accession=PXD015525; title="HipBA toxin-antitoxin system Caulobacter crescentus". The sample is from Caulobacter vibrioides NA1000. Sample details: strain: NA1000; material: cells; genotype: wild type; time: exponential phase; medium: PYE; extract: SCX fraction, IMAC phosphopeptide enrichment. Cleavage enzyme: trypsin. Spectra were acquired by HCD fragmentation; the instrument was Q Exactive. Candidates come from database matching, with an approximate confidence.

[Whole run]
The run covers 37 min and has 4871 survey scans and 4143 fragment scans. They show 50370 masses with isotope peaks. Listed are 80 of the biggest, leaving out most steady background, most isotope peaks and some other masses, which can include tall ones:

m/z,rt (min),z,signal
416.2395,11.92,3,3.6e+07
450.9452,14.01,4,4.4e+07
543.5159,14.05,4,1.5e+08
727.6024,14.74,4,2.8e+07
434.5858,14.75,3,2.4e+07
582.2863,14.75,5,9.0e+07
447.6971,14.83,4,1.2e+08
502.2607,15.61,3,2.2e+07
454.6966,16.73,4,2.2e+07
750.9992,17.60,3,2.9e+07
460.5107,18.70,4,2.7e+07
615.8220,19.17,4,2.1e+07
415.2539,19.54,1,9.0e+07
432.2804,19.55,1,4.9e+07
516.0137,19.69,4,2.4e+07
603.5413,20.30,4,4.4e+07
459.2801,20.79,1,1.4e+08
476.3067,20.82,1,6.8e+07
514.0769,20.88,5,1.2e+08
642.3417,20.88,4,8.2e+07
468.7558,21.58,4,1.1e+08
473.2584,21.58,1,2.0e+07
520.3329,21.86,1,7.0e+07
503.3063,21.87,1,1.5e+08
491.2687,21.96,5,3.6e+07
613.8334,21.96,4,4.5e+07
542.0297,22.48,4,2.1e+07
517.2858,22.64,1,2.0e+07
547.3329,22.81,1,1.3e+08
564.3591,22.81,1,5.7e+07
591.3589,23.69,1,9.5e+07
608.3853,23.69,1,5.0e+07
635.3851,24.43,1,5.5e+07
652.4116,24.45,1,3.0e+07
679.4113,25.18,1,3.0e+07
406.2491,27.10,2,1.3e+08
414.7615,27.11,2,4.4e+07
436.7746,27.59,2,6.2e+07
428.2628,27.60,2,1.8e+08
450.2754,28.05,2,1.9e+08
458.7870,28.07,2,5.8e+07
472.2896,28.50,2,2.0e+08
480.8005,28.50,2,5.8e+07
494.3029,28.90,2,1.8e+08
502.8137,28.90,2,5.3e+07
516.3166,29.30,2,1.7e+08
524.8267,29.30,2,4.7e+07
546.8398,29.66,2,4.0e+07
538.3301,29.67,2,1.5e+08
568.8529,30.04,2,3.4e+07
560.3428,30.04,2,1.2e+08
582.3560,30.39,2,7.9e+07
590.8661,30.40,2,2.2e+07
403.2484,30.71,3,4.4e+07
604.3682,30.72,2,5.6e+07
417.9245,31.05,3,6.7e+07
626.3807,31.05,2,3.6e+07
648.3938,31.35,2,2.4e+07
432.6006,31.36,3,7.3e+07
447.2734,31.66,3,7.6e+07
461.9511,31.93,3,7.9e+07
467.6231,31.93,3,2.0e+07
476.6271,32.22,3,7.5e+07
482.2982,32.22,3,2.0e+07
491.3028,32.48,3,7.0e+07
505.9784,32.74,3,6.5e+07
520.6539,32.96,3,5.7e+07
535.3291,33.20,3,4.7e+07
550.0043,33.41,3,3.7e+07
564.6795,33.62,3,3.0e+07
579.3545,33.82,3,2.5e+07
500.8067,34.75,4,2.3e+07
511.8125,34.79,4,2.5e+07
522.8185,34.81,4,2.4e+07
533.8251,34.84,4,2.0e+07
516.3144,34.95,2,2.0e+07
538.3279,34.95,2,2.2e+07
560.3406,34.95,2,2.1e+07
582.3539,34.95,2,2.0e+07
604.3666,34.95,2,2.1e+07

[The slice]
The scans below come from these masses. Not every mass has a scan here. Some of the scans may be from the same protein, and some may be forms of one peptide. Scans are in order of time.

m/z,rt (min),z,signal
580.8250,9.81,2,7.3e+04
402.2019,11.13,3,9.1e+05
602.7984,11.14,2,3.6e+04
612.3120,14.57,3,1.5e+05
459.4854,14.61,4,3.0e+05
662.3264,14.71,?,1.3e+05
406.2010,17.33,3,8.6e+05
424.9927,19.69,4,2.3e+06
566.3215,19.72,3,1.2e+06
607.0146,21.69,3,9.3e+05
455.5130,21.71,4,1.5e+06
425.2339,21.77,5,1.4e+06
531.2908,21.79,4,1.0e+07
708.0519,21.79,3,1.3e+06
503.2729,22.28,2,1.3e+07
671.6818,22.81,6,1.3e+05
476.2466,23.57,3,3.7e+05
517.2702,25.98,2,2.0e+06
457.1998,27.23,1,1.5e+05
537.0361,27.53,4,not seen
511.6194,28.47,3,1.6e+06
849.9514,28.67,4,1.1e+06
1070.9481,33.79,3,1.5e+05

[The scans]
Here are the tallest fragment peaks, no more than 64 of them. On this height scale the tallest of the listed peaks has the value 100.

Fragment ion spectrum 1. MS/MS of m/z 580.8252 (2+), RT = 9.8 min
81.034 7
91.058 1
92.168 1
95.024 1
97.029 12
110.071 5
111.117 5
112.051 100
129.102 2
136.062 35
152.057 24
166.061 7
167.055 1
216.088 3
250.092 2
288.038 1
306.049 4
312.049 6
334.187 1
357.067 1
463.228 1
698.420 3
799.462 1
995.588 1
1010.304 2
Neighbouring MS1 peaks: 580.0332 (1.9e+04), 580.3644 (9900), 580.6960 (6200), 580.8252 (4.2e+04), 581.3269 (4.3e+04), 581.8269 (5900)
Likeliest peptide: (fo)-HPVTPAGKPTK (confidence 40%); alternatively none of these (confidence 60%)
Protein: Large ribosomal subunit protein uL2 (rplB, B8H4D7), if the peptide is right
Peaks accounted for: 110.07 H immonium, 129.10 y1-H2O, 166.06 b1, 334.19 a3, 463.23 b4, 698.42 y7, 799.46 y8, 995.59 y10

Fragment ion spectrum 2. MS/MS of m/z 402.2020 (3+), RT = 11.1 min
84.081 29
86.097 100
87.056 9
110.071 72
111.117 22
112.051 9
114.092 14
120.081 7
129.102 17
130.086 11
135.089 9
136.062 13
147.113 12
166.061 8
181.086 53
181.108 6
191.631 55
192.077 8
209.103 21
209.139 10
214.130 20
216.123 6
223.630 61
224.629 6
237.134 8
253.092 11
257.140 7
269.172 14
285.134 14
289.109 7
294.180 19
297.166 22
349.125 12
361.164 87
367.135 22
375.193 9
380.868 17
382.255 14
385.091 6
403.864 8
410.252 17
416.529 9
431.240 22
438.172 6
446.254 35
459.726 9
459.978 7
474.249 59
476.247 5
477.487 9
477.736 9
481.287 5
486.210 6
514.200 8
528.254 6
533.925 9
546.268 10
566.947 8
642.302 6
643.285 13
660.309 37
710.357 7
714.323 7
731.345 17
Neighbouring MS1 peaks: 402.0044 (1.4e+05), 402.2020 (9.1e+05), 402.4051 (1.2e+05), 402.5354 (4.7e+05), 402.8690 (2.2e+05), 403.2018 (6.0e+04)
Likeliest peptide: RGM(ox)IANDHFK (confidence 99%)
Protein: Dihydrolipoyl dehydrogenase (CCNA_00346, A0A0H3C3C8)
Peaks accounted for: 84.08 K-NH3 immonium, 86.10 L/I immonium, 87.06 N immonium, 110.07 H immonium, 120.08 F immonium, 129.10 y1-H2O, 130.09 y1-NH3, 147.11 y1, 181.09 b3++, 214.13 b2, 216.12 y3++, 253.09 int(DH), 257.14 int(HF-CO), 285.13 int(HF), 294.18 y2, 297.17 b3-CH4SO, 361.16 b3, 367.14 int(NDH), 380.87 prec-CH4SO+++, 410.25 b4-CH4SO, 431.24 y3, 438.17 int(ANDH), 446.25 a4, 474.25 b4, 481.29 b5-CH4SO, 528.25 b5-NH3, 546.27 y4, 642.30 b6-NH3, 643.29 y5-NH3, 660.31 y5, 710.36 b7-CH4SO, 714.32 y6-NH3, 731.35 y6

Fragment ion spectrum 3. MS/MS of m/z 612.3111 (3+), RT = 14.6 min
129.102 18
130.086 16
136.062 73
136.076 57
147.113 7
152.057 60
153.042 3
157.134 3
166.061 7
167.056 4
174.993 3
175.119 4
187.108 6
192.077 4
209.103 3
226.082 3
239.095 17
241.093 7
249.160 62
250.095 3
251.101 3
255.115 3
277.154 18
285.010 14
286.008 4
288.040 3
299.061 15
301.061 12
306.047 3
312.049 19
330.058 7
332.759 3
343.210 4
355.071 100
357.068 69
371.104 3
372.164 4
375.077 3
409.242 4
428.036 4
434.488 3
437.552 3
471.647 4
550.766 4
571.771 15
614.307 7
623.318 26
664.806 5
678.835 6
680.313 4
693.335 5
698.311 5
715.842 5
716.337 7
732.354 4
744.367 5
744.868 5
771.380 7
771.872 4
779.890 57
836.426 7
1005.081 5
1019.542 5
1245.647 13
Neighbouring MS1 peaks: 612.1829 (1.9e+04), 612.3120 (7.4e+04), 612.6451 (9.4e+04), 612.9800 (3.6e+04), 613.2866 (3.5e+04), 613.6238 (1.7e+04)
Likeliest peptide: YLANQPEHELERAHK (confidence 90%)
Protein: Very-long-chain acyl-CoA synthetase (CCNA_02384, A0A0H3CAI6)
Peaks accounted for: 129.10 y1-H2O, 130.09 y1-NH3, 136.08 Y immonium, 147.11 y1, 249.16 a2, 277.15 b2, 614.31 y10-H2O++, 623.32 y10++, 678.84 y11-NH3++, 732.35 b12-NH3++, 744.37 y12++, 744.87 y12++ M+1, 771.38 y13-NH3++, 779.89 y13++, 836.43 y14++, 1019.54 y8, 1245.65 y10

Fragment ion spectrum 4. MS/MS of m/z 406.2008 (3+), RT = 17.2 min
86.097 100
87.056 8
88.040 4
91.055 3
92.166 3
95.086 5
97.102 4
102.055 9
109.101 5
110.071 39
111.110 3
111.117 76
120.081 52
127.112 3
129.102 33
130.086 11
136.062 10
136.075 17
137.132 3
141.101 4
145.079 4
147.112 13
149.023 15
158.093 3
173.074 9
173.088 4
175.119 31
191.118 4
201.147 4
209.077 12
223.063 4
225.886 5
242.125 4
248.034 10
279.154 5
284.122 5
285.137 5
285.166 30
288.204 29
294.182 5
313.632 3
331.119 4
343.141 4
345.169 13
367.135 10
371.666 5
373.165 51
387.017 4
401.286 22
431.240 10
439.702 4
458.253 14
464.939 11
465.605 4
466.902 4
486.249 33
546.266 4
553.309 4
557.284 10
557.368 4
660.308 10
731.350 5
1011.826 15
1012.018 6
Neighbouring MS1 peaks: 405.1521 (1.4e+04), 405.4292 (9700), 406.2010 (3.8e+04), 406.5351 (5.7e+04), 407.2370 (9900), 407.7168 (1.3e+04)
Relative to scan 2, this peptide measures about 12.00 Da heavier. The peaks in common include scan 2's y1, y2, y3, y4, y5 and y6. Moved by the same mass: that scan's b3 to 373.17, b4 to 486.25.
Likeliest peptide: (fo)-RGMIANDHFK (confidence 75%); alternatively none of these (confidence 25%)
Protein: Dihydrolipoyl dehydrogenase (CCNA_00346, A0A0H3C3C8), if the peptide is right
Peaks accounted for: 86.10 L/I immonium, 87.06 N immonium, 88.04 D immonium, 110.07 H immonium, 120.08 F immonium, 129.10 y1-H2O, 130.09 y1-NH3, 147.11 y1, 242.13 b2, 285.14 int(HF), 294.18 y2, 345.17 a3, 367.14 int(NDH), 373.17 b3, 431.24 y3, 458.25 a4, 486.25 b4, 546.27 y4, 557.28 b5, 660.31 y5, 731.35 y6

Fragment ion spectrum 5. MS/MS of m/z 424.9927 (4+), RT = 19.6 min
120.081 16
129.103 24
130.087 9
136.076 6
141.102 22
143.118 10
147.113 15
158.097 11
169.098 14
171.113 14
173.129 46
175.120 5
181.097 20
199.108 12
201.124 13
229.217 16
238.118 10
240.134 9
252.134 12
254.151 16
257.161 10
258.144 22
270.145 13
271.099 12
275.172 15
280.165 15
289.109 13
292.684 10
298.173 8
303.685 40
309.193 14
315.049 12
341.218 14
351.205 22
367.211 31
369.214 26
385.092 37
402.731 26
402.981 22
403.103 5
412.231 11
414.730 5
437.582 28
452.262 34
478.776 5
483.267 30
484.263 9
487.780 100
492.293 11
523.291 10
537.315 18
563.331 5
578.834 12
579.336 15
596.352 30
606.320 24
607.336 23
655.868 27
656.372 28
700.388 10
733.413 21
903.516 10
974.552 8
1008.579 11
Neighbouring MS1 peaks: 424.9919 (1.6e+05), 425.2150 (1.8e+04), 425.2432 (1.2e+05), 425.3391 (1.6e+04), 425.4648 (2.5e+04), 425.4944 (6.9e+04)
Likeliest peptide: APTVPGTVAGLHLAHQK (confidence 99%)
Protein: Glutathione hydrolase proenzyme (CCNA_01035, A0A0H3C5B7)
Peaks accounted for: 129.10 y1-H2O, 130.09 y1-NH3, 141.10 a2, 143.12 int(VA-CO), 147.11 y1, 169.10 b2, 171.11 int(VA), 173.13 int(TV-CO), 181.10 int(PT-H2O), 199.11 int(PT), 201.12 int(TV), 252.13 b3-H2O, 254.15 int(VPG), 257.16 y2-H2O, 258.14 y2-NH3, 270.15 b3, 275.17 y2, 341.22 a4, 351.21 b4-H2O, 367.21 y6++, 369.21 b4, 412.23 y3, 452.26 y8++, 483.27 y4, 487.78 y9++, 523.29 b6, 537.32 y10++, 578.83 y11-H2O++, 579.34 y11-H2O++ M+1, 596.35 y5, 606.32 b7-H2O, 655.87 y13-H2O++, 656.37 y13-H2O++ M+1, 733.41 y6, 903.52 y8, 974.55 y9

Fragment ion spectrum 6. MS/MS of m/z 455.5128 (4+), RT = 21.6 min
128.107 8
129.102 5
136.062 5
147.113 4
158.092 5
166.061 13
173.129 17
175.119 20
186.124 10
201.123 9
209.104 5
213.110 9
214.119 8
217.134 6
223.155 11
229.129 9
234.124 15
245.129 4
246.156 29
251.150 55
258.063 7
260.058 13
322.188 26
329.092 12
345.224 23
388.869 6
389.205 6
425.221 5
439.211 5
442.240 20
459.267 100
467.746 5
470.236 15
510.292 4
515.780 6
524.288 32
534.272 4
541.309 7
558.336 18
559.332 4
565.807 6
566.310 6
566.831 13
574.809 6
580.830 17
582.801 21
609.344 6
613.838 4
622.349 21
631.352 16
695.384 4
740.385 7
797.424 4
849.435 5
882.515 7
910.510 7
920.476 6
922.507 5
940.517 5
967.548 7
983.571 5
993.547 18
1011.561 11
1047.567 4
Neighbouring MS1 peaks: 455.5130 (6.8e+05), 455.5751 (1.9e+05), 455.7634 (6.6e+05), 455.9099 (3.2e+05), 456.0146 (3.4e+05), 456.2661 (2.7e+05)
Likeliest peptide: LHALNGLRDGLTVNVAR (confidence 99%)
Protein: Carboxypeptidase G2 (CCNA_01677, A0A0H3C8N3)
Peaks accounted for: 158.09 y1-NH3, 173.13 int(TV-CO), 175.12 y1, 186.12 int(VN-CO), 201.12 int(TV), 209.10 int(HA), 214.12 int(VN), 223.16 a2, 229.13 y2-NH3, 246.16 y2, 251.15 b2, 322.19 b3, 345.22 y3, 442.24 y4-NH3, 459.27 y4, 515.78 b10-NH3++, 524.29 b10++, 541.31 y5-NH3, 558.34 y5, 580.83 b11++, 622.35 b12-H2O++, 631.35 b12++, 1047.57 b10

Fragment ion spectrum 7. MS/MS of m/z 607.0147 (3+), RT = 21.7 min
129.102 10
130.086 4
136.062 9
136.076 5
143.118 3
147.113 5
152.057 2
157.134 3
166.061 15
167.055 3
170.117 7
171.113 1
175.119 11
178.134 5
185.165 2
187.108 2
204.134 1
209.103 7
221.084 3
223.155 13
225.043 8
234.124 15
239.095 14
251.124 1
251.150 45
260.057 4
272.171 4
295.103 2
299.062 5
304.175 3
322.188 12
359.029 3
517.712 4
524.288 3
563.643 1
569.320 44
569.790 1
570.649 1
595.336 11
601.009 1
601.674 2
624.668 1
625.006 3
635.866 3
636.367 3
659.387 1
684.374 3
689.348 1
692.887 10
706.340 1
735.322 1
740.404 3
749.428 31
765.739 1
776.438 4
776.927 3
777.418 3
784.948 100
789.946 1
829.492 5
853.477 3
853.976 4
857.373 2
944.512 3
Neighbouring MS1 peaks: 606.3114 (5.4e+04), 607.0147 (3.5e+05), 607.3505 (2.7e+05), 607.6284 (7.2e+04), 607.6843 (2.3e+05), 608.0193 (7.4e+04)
Same neutral mass as scan 6, at another charge and at about the same time. The peaks in common include that scan's b2, b3, b10++ and y1.
Likeliest peptide: LHALNGLRDGLTVNVAR (confidence 99%)
Protein: Carboxypeptidase G2 (CCNA_01677, A0A0H3C8N3)
Peaks accounted for: 143.12 int(GL-CO), 171.11 int(GL), 175.12 y1, 209.10 int(HA), 223.16 a2, 251.15 b2, 304.18 b3-H2O, 322.19 b3, 524.29 b10++, 569.32 y16+++, 601.01 prec-H2O+++, 635.87 y12++, 636.37 y12++ M+1, 659.39 y6, 684.37 y13-NH3++, 692.89 y13++, 749.43 y14++, 776.44 y15-NH3++, 784.95 y15++, 829.49 y8, 853.48 y16++, 853.98 y16++ M+1, 944.51 y9

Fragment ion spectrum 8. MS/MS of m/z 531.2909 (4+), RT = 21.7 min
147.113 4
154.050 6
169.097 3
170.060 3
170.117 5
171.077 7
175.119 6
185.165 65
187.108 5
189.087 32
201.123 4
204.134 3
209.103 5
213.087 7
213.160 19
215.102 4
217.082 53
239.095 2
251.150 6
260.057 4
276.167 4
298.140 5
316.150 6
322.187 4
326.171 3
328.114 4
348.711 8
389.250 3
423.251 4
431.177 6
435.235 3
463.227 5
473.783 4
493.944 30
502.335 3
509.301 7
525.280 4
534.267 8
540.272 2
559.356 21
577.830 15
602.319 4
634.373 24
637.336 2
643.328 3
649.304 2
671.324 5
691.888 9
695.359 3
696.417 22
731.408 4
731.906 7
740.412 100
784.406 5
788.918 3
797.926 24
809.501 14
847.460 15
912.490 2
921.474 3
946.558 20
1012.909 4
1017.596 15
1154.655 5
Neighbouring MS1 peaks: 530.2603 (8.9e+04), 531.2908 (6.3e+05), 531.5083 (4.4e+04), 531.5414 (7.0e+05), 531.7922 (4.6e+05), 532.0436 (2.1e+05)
Likeliest peptide: IVSEVDPDLHAHLHGLITR (confidence 99%)
Protein: Carboxypeptidase G2 (CCNA_01677, A0A0H3C8N3)
Peaks accounted for: 169.10 int(VS-H2O), 175.12 y1, 185.17 a2, 187.11 int(VS), 189.09 int(SE-CO), 209.10 int(HA), 213.09 int(DP), 213.16 b2, 215.10 int(VD), 217.08 int(SE), 251.15 int(LH), 276.17 y2, 298.14 int(VSE-H2O), 316.15 int(VSE), 322.19 int(LHA), 326.17 int(PDL), 328.11 int(DPD), 348.71 y6++, 389.25 y3, 423.25 y11+++, 431.18 int(SEVD), 463.23 int(PDLH), 473.78 y8++, 493.94 y13+++, 502.34 y4, 509.30 y9++, 534.27 int(PDLHA), 559.36 y5, 577.83 y10++, 634.37 y11++, 637.34 y17+++, 643.33 b6, 671.32 int(PDLHAH), 691.89 y12++, 696.42 y6, 731.41 y13-H2O++, 731.91 y13-NH3++, 740.41 y13++, 788.92 y14-H2O++, 797.93 y14++, 809.50 y7, 847.46 y15++, 946.56 y8, 1017.60 y9, 1154.66 y10

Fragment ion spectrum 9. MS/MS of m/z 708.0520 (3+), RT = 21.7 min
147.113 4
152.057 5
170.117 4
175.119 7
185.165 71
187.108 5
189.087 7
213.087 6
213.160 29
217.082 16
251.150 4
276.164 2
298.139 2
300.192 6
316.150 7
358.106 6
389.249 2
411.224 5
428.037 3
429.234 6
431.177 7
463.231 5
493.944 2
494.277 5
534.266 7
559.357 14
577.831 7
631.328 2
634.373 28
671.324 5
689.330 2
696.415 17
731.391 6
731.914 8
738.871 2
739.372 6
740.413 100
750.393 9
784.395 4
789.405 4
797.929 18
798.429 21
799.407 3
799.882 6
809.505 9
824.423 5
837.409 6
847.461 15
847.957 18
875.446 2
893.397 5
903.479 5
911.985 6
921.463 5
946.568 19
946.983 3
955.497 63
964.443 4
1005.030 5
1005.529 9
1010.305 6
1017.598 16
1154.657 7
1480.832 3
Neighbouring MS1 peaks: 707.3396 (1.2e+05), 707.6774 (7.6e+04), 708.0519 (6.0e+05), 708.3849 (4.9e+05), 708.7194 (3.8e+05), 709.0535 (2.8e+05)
The same neutral mass as scan 8, at another charge and at about the same time. Recurring here: that scan's y8, y9, y10, y10++, y11++, y13++, y14++ and y15++.
Likeliest peptide: IVSEVDPDLHAHLHGLITR (confidence 99%)
Protein: Carboxypeptidase G2 (CCNA_01677, A0A0H3C8N3)
Peaks accounted for: 175.12 y1, 185.17 a2, 187.11 int(VS), 189.09 int(SE-CO), 213.09 int(DP), 213.16 b2, 217.08 int(SE), 251.15 int(LH), 276.16 y2, 298.14 int(VSE-H2O), 300.19 b3, 316.15 int(VSE), 389.25 y3, 411.22 b4-H2O, 429.23 b4, 431.18 int(SEVD), 463.23 int(PDLH), 534.27 int(PDLHA), 559.36 y5, 577.83 y10++, 634.37 y11++, 671.32 int(PDLHAH), 696.42 y6, 740.41 y13++, 789.41 y14-NH3++, 797.93 y14++, 798.43 y14++ M+1, 809.51 y7, 847.46 y15++, 847.96 y15++ M+1, 911.99 y16++, 946.57 y8, 946.98 y17-NH3++, 955.50 y17++, 1005.03 y18++, 1005.53 y18++ M+1, 1017.60 y9, 1154.66 y10

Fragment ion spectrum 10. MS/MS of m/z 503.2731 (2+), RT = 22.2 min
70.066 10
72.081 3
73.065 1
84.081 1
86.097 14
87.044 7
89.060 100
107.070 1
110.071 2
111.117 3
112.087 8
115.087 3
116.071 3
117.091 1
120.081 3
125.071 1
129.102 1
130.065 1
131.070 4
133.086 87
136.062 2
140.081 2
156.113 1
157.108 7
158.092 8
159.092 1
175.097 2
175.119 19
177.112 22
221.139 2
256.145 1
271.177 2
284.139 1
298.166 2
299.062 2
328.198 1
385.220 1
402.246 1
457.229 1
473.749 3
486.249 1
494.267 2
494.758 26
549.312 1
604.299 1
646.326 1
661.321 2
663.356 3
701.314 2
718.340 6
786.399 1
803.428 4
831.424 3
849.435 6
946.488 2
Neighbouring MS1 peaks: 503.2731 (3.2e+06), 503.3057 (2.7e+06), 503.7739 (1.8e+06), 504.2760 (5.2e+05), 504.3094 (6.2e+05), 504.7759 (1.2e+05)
Likeliest peptide: RWNFGGLR (confidence 99%)
Protein: Large ribosomal subunit protein uL3 (rplC, Q9A8V3)
Peaks accounted for: 86.10 L/I immonium, 112.09 R-NH3 immonium, 120.08 F immonium, 157.11 y1-H2O, 158.09 y1-NH3, 159.09 W immonium, 175.12 y1, 271.18 y2-NH3, 328.20 y3-NH3, 385.22 y4-NH3, 402.25 y4, 457.23 b3, 494.27 prec-H2O++, 494.76 prec-NH3++, 549.31 y5, 604.30 b4, 646.33 y6-NH3, 661.32 b5, 663.36 y6, 701.31 b6-NH3, 718.34 b6, 803.43 a7, 831.42 b7, 849.44 y7

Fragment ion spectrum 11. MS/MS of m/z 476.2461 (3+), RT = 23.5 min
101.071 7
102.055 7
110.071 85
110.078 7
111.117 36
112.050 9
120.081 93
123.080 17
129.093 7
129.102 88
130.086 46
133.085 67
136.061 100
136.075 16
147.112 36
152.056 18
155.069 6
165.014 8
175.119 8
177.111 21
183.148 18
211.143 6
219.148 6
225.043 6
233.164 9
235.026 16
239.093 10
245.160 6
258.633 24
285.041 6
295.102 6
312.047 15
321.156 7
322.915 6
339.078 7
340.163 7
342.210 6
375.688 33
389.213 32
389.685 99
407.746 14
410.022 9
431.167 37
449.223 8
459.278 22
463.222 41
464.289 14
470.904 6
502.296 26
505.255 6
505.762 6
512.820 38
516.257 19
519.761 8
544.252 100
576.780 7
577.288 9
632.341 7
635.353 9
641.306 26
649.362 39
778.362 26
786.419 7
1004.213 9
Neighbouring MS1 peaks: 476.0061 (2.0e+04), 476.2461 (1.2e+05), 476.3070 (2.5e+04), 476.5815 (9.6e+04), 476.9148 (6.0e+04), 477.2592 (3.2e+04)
Likeliest peptide: (fo)-MRDIPHFIGGQK (confidence 70%); alternatively none of these (confidence 30%)
Protein: methylmalonate-semialdehyde dehydrogenase (CoA acylating) (iolA, A0A0H3C960), if the peptide is right
Peaks accounted for: 101.07 Q immonium, 110.07 H immonium, 120.08 F immonium, 129.10 y1-H2O, 130.09 y1-NH3, 147.11 y1, 183.15 int(IP-CO), 211.14 int(IP), 321.16 b5++, 389.21 y4, 389.69 b6++, 431.17 b3, 463.22 b7++, 502.30 y5, 516.26 a4, 519.76 b8++, 544.25 b4, 576.78 b10++, 632.34 y6-NH3, 641.31 b5, 649.36 y6, 778.36 b6, 786.42 y7

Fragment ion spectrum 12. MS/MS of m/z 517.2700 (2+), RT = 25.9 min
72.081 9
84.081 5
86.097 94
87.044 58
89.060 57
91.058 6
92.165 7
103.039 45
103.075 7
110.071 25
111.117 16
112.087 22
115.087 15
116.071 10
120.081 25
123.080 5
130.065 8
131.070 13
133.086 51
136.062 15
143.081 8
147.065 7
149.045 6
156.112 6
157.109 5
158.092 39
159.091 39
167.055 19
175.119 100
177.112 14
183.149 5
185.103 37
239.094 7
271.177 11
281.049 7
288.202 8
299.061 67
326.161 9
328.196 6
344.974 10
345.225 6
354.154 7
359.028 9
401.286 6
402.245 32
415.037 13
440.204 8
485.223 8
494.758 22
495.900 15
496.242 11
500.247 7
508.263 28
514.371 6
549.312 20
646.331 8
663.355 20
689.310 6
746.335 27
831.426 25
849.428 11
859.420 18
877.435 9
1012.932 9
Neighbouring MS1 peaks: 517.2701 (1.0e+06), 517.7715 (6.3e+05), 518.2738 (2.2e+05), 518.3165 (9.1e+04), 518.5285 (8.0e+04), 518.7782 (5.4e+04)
Compared with scan 10, the neutral mass is about 27.99 Da heavier. The peaks in common include scan 10's y1, y4, y5, y6 and y7. Shifted by that mass: scan 10's b3 to 485.22, b5 to 689.31, b6 to 746.34, b7 to 859.42.
Likeliest peptide: (fo)-RWNFGGLR (confidence 85%); alternatively none of these (confidence 15%)
Protein: Large ribosomal subunit protein uL3 (rplC, Q9A8V3)
Peaks accounted for: 86.10 L/I immonium, 112.09 R-NH3 immonium, 120.08 F immonium, 157.11 a1, 158.09 y1-NH3, 159.09 W immonium, 175.12 y1, 185.10 b1, 271.18 y2-NH3, 288.20 y2, 328.20 y3-NH3, 345.23 y3, 354.15 b2-NH3, 402.25 y4, 485.22 b3, 508.26 prec-H2O++, 549.31 y5, 646.33 y6-NH3, 663.36 y6, 689.31 b5, 746.34 b6, 831.43 a7, 849.43 y7, 859.42 b7

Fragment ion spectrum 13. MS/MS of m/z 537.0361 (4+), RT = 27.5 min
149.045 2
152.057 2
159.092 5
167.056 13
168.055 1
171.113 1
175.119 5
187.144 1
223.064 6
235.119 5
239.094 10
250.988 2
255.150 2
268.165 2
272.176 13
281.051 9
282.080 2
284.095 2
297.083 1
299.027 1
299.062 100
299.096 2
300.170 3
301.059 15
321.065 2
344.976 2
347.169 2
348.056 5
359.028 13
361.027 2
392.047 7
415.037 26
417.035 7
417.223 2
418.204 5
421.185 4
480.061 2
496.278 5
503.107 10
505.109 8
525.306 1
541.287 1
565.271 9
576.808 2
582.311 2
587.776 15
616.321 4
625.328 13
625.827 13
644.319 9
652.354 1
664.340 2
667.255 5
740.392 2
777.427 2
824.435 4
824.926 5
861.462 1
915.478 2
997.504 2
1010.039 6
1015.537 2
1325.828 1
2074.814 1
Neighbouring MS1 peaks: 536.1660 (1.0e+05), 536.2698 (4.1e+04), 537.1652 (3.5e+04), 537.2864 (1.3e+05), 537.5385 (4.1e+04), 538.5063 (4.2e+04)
Likeliest peptide: WITPGLIDPHTHLVFAGDR (confidence 99%)
Protein: Imidazolonepropionase (hutI, B8H2S2)
Peaks accounted for: 159.09 W immonium, 175.12 y1, 272.18 a2, 300.17 b2, 347.17 y3, 417.22 y11+++, 418.20 y4, 565.27 y5, 576.81 y10++, 582.31 y16+++, 616.32 b11++, 625.33 y11++, 625.83 y11++ M+1, 664.34 y6, 777.43 y7, 824.44 y15++, 997.50 y9-H2O, 1015.54 y9

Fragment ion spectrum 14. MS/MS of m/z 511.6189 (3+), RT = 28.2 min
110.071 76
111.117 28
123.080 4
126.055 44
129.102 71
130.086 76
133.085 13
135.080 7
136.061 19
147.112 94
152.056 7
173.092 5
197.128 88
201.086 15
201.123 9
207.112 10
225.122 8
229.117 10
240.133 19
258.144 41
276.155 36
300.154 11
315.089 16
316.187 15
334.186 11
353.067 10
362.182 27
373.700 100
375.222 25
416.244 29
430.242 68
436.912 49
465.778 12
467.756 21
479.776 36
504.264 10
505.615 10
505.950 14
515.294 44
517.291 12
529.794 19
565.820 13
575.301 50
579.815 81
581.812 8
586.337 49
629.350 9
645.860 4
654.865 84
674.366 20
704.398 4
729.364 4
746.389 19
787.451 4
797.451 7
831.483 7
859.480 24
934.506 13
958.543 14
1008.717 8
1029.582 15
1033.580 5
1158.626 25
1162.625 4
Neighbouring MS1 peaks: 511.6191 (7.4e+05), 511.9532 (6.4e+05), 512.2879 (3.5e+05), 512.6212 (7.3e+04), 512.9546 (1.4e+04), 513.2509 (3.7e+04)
Likeliest peptide: unassigned

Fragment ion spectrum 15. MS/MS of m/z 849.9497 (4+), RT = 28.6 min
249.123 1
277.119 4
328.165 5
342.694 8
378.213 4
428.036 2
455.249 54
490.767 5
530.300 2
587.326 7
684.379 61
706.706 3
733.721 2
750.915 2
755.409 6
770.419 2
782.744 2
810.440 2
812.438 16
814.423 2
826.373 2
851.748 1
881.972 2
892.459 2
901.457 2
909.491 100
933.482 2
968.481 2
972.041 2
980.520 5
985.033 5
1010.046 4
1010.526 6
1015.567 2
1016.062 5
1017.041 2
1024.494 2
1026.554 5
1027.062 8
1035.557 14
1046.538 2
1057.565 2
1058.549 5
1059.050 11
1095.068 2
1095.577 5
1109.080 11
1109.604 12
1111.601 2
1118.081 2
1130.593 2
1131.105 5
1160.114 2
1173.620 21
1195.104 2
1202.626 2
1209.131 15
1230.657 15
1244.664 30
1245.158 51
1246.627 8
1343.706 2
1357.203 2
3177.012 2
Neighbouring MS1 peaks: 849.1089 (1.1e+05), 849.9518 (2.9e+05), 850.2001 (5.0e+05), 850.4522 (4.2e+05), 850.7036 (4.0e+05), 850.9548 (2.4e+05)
Likeliest peptide: LDVEQYVRPINFRPGAITFEAAPGAPGNLAGR (confidence 45%); alternatively LDVEQYVRPINFRPGALTFEAAPGAPGNLAGR (confidence 45%)
The I/L forms fit the peaks equally well.
Protein: DNA polymerase III subunit gamma/tau (dnaX, A0A0H3C6E2)
Fragments explained for the leading candidate: 249.12 int(TF), 277.12 int(FE), 342.69 y7++, 378.21 y8++, 455.25 y10++, 490.77 y11++, 530.30 y5, 587.33 y6, 684.38 y7, 755.41 y8, 782.74 b20+++, 812.44 y9, 892.46 y10-NH3, 909.49 y10, 980.52 y11, 985.03 b17++, 1026.55 b18-H2O++, 1027.06 b18-H2O++ M+1, 1035.56 b18++, 1109.08 b19++, 1173.62 b20++, 1209.13 b21++, 1244.66 b22++, 1245.16 b22++ M+1, 1357.20 b25++

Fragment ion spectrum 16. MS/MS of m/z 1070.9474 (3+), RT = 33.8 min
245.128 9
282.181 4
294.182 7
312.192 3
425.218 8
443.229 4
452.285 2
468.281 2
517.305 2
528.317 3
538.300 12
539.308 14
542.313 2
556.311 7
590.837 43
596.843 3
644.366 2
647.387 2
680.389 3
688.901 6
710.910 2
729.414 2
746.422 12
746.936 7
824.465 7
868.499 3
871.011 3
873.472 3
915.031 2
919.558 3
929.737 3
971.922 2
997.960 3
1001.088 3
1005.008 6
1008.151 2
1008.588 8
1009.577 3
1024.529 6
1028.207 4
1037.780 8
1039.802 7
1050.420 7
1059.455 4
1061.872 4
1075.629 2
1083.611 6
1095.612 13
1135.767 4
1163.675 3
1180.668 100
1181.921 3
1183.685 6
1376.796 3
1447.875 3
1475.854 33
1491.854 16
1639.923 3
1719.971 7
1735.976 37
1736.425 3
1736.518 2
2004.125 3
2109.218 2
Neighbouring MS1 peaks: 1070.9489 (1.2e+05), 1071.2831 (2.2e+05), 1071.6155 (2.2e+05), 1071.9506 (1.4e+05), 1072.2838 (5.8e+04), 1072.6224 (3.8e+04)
Likeliest peptide: AATGAGKPGLAISPLAVPFPTIPPIAGVEIATGR (confidence 90%)
Protein: Arginine biosynthesis bifunctional protein ArgJ (argJ, A0A0H3CE38)
Peaks accounted for: 245.13 int(PF), 282.18 int(PLA), 294.18 int(PTI-H2O), 312.19 int(PTI), 443.23 int(PFPT), 452.29 int(PGLAI), 517.31 y5, 539.31 b13-H2O++, 542.31 y11++, 556.31 int(PFPTI), 590.84 y12++, 596.84 b14++, 644.37 b15-H2O++, 647.39 y13++, 680.39 b16-NH3++, 688.90 b16++, 729.41 b17-H2O++, 746.42 y15++, 824.47 b10, 868.50 y17++, 873.47 y9, 1001.09 y20-H2O++, 1008.59 b12, 1083.61 y11, 1095.61 b13, 1180.67 y12, 1376.80 b16, 1475.85 b17, 1491.85 y15, 1719.97 b19, 1735.98 y17

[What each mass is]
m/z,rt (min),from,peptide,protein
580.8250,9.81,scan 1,(fo)-HPVTPAGKPTK (only a guess),"rplB, if the peptide is right"
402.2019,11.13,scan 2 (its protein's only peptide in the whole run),RGM(ox)IANDHFK,Dihydrolipoyl dehydrogenase (A0A0H3C3C8) (rests on one peptide)
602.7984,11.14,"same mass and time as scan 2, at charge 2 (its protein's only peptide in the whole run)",RGM(ox)IANDHFK,Dihydrolipoyl dehydrogenase (A0A0H3C3C8) (rests on one peptide)
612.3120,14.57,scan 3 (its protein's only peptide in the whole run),YLANQPEHELERAHK,Very-long-chain acyl-CoA synthetase (A0A0H3CAI6) (rests on one peptide)
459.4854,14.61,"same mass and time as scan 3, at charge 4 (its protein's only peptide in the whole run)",YLANQPEHELERAHK,Very-long-chain acyl-CoA synthetase (A0A0H3CAI6) (rests on one peptide)
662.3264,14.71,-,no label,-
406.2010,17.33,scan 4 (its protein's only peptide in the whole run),(fo)-RGMIANDHFK (uncertain),"Dihydrolipoyl dehydrogenase (A0A0H3C3C8), if the peptide is right (rests on one peptide)"
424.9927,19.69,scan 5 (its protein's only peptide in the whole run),APTVPGTVAGLHLAHQK,Glutathione hydrolase proenzyme (A0A0H3C5B7) (rests on one peptide)
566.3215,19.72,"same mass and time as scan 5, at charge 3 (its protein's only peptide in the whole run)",APTVPGTVAGLHLAHQK,Glutathione hydrolase proenzyme (A0A0H3C5B7) (rests on one peptide)
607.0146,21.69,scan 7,LHALNGLRDGLTVNVAR,Carboxypeptidase G2 (A0A0H3C8N3)
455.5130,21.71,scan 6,LHALNGLRDGLTVNVAR,Carboxypeptidase G2 (A0A0H3C8N3)
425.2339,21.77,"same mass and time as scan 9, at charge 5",IVSEVDPDLHAHLHGLITR,Carboxypeptidase G2 (A0A0H3C8N3)
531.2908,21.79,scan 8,IVSEVDPDLHAHLHGLITR,Carboxypeptidase G2 (A0A0H3C8N3)
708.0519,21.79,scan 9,IVSEVDPDLHAHLHGLITR,Carboxypeptidase G2 (A0A0H3C8N3)
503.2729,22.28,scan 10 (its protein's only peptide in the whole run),RWNFGGLR,rplC (rests on one peptide)
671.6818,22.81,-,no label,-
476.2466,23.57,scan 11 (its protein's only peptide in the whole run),(fo)-MRDIPHFIGGQK (uncertain),"iolA, if the peptide is right (rests on one peptide)"
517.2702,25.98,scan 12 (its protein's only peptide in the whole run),(fo)-RWNFGGLR,rplC (rests on one peptide)
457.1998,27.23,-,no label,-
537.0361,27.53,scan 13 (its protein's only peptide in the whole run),WITPGLIDPHTHLVFAGDR,hutI (rests on one peptide)
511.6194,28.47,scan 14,no label,-
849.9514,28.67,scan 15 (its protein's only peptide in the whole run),LDVEQYVRPINFRPGAITFEAAPGAPGNLAGR (I or L uncertain),dnaX (rests on one peptide)
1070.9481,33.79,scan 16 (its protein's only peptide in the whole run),AATGAGKPGLAISPLAVPFPTIPPIAGVEIATGR,argJ (rests on one peptide)

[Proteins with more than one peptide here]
- Scans 6, 7, 8 and 9: 2 peptides of Carboxypeptidase G2 (CCNA_01677, A0A0H3C8N3). These scans cover residues 240-256 and 294-312 of its 414 residues.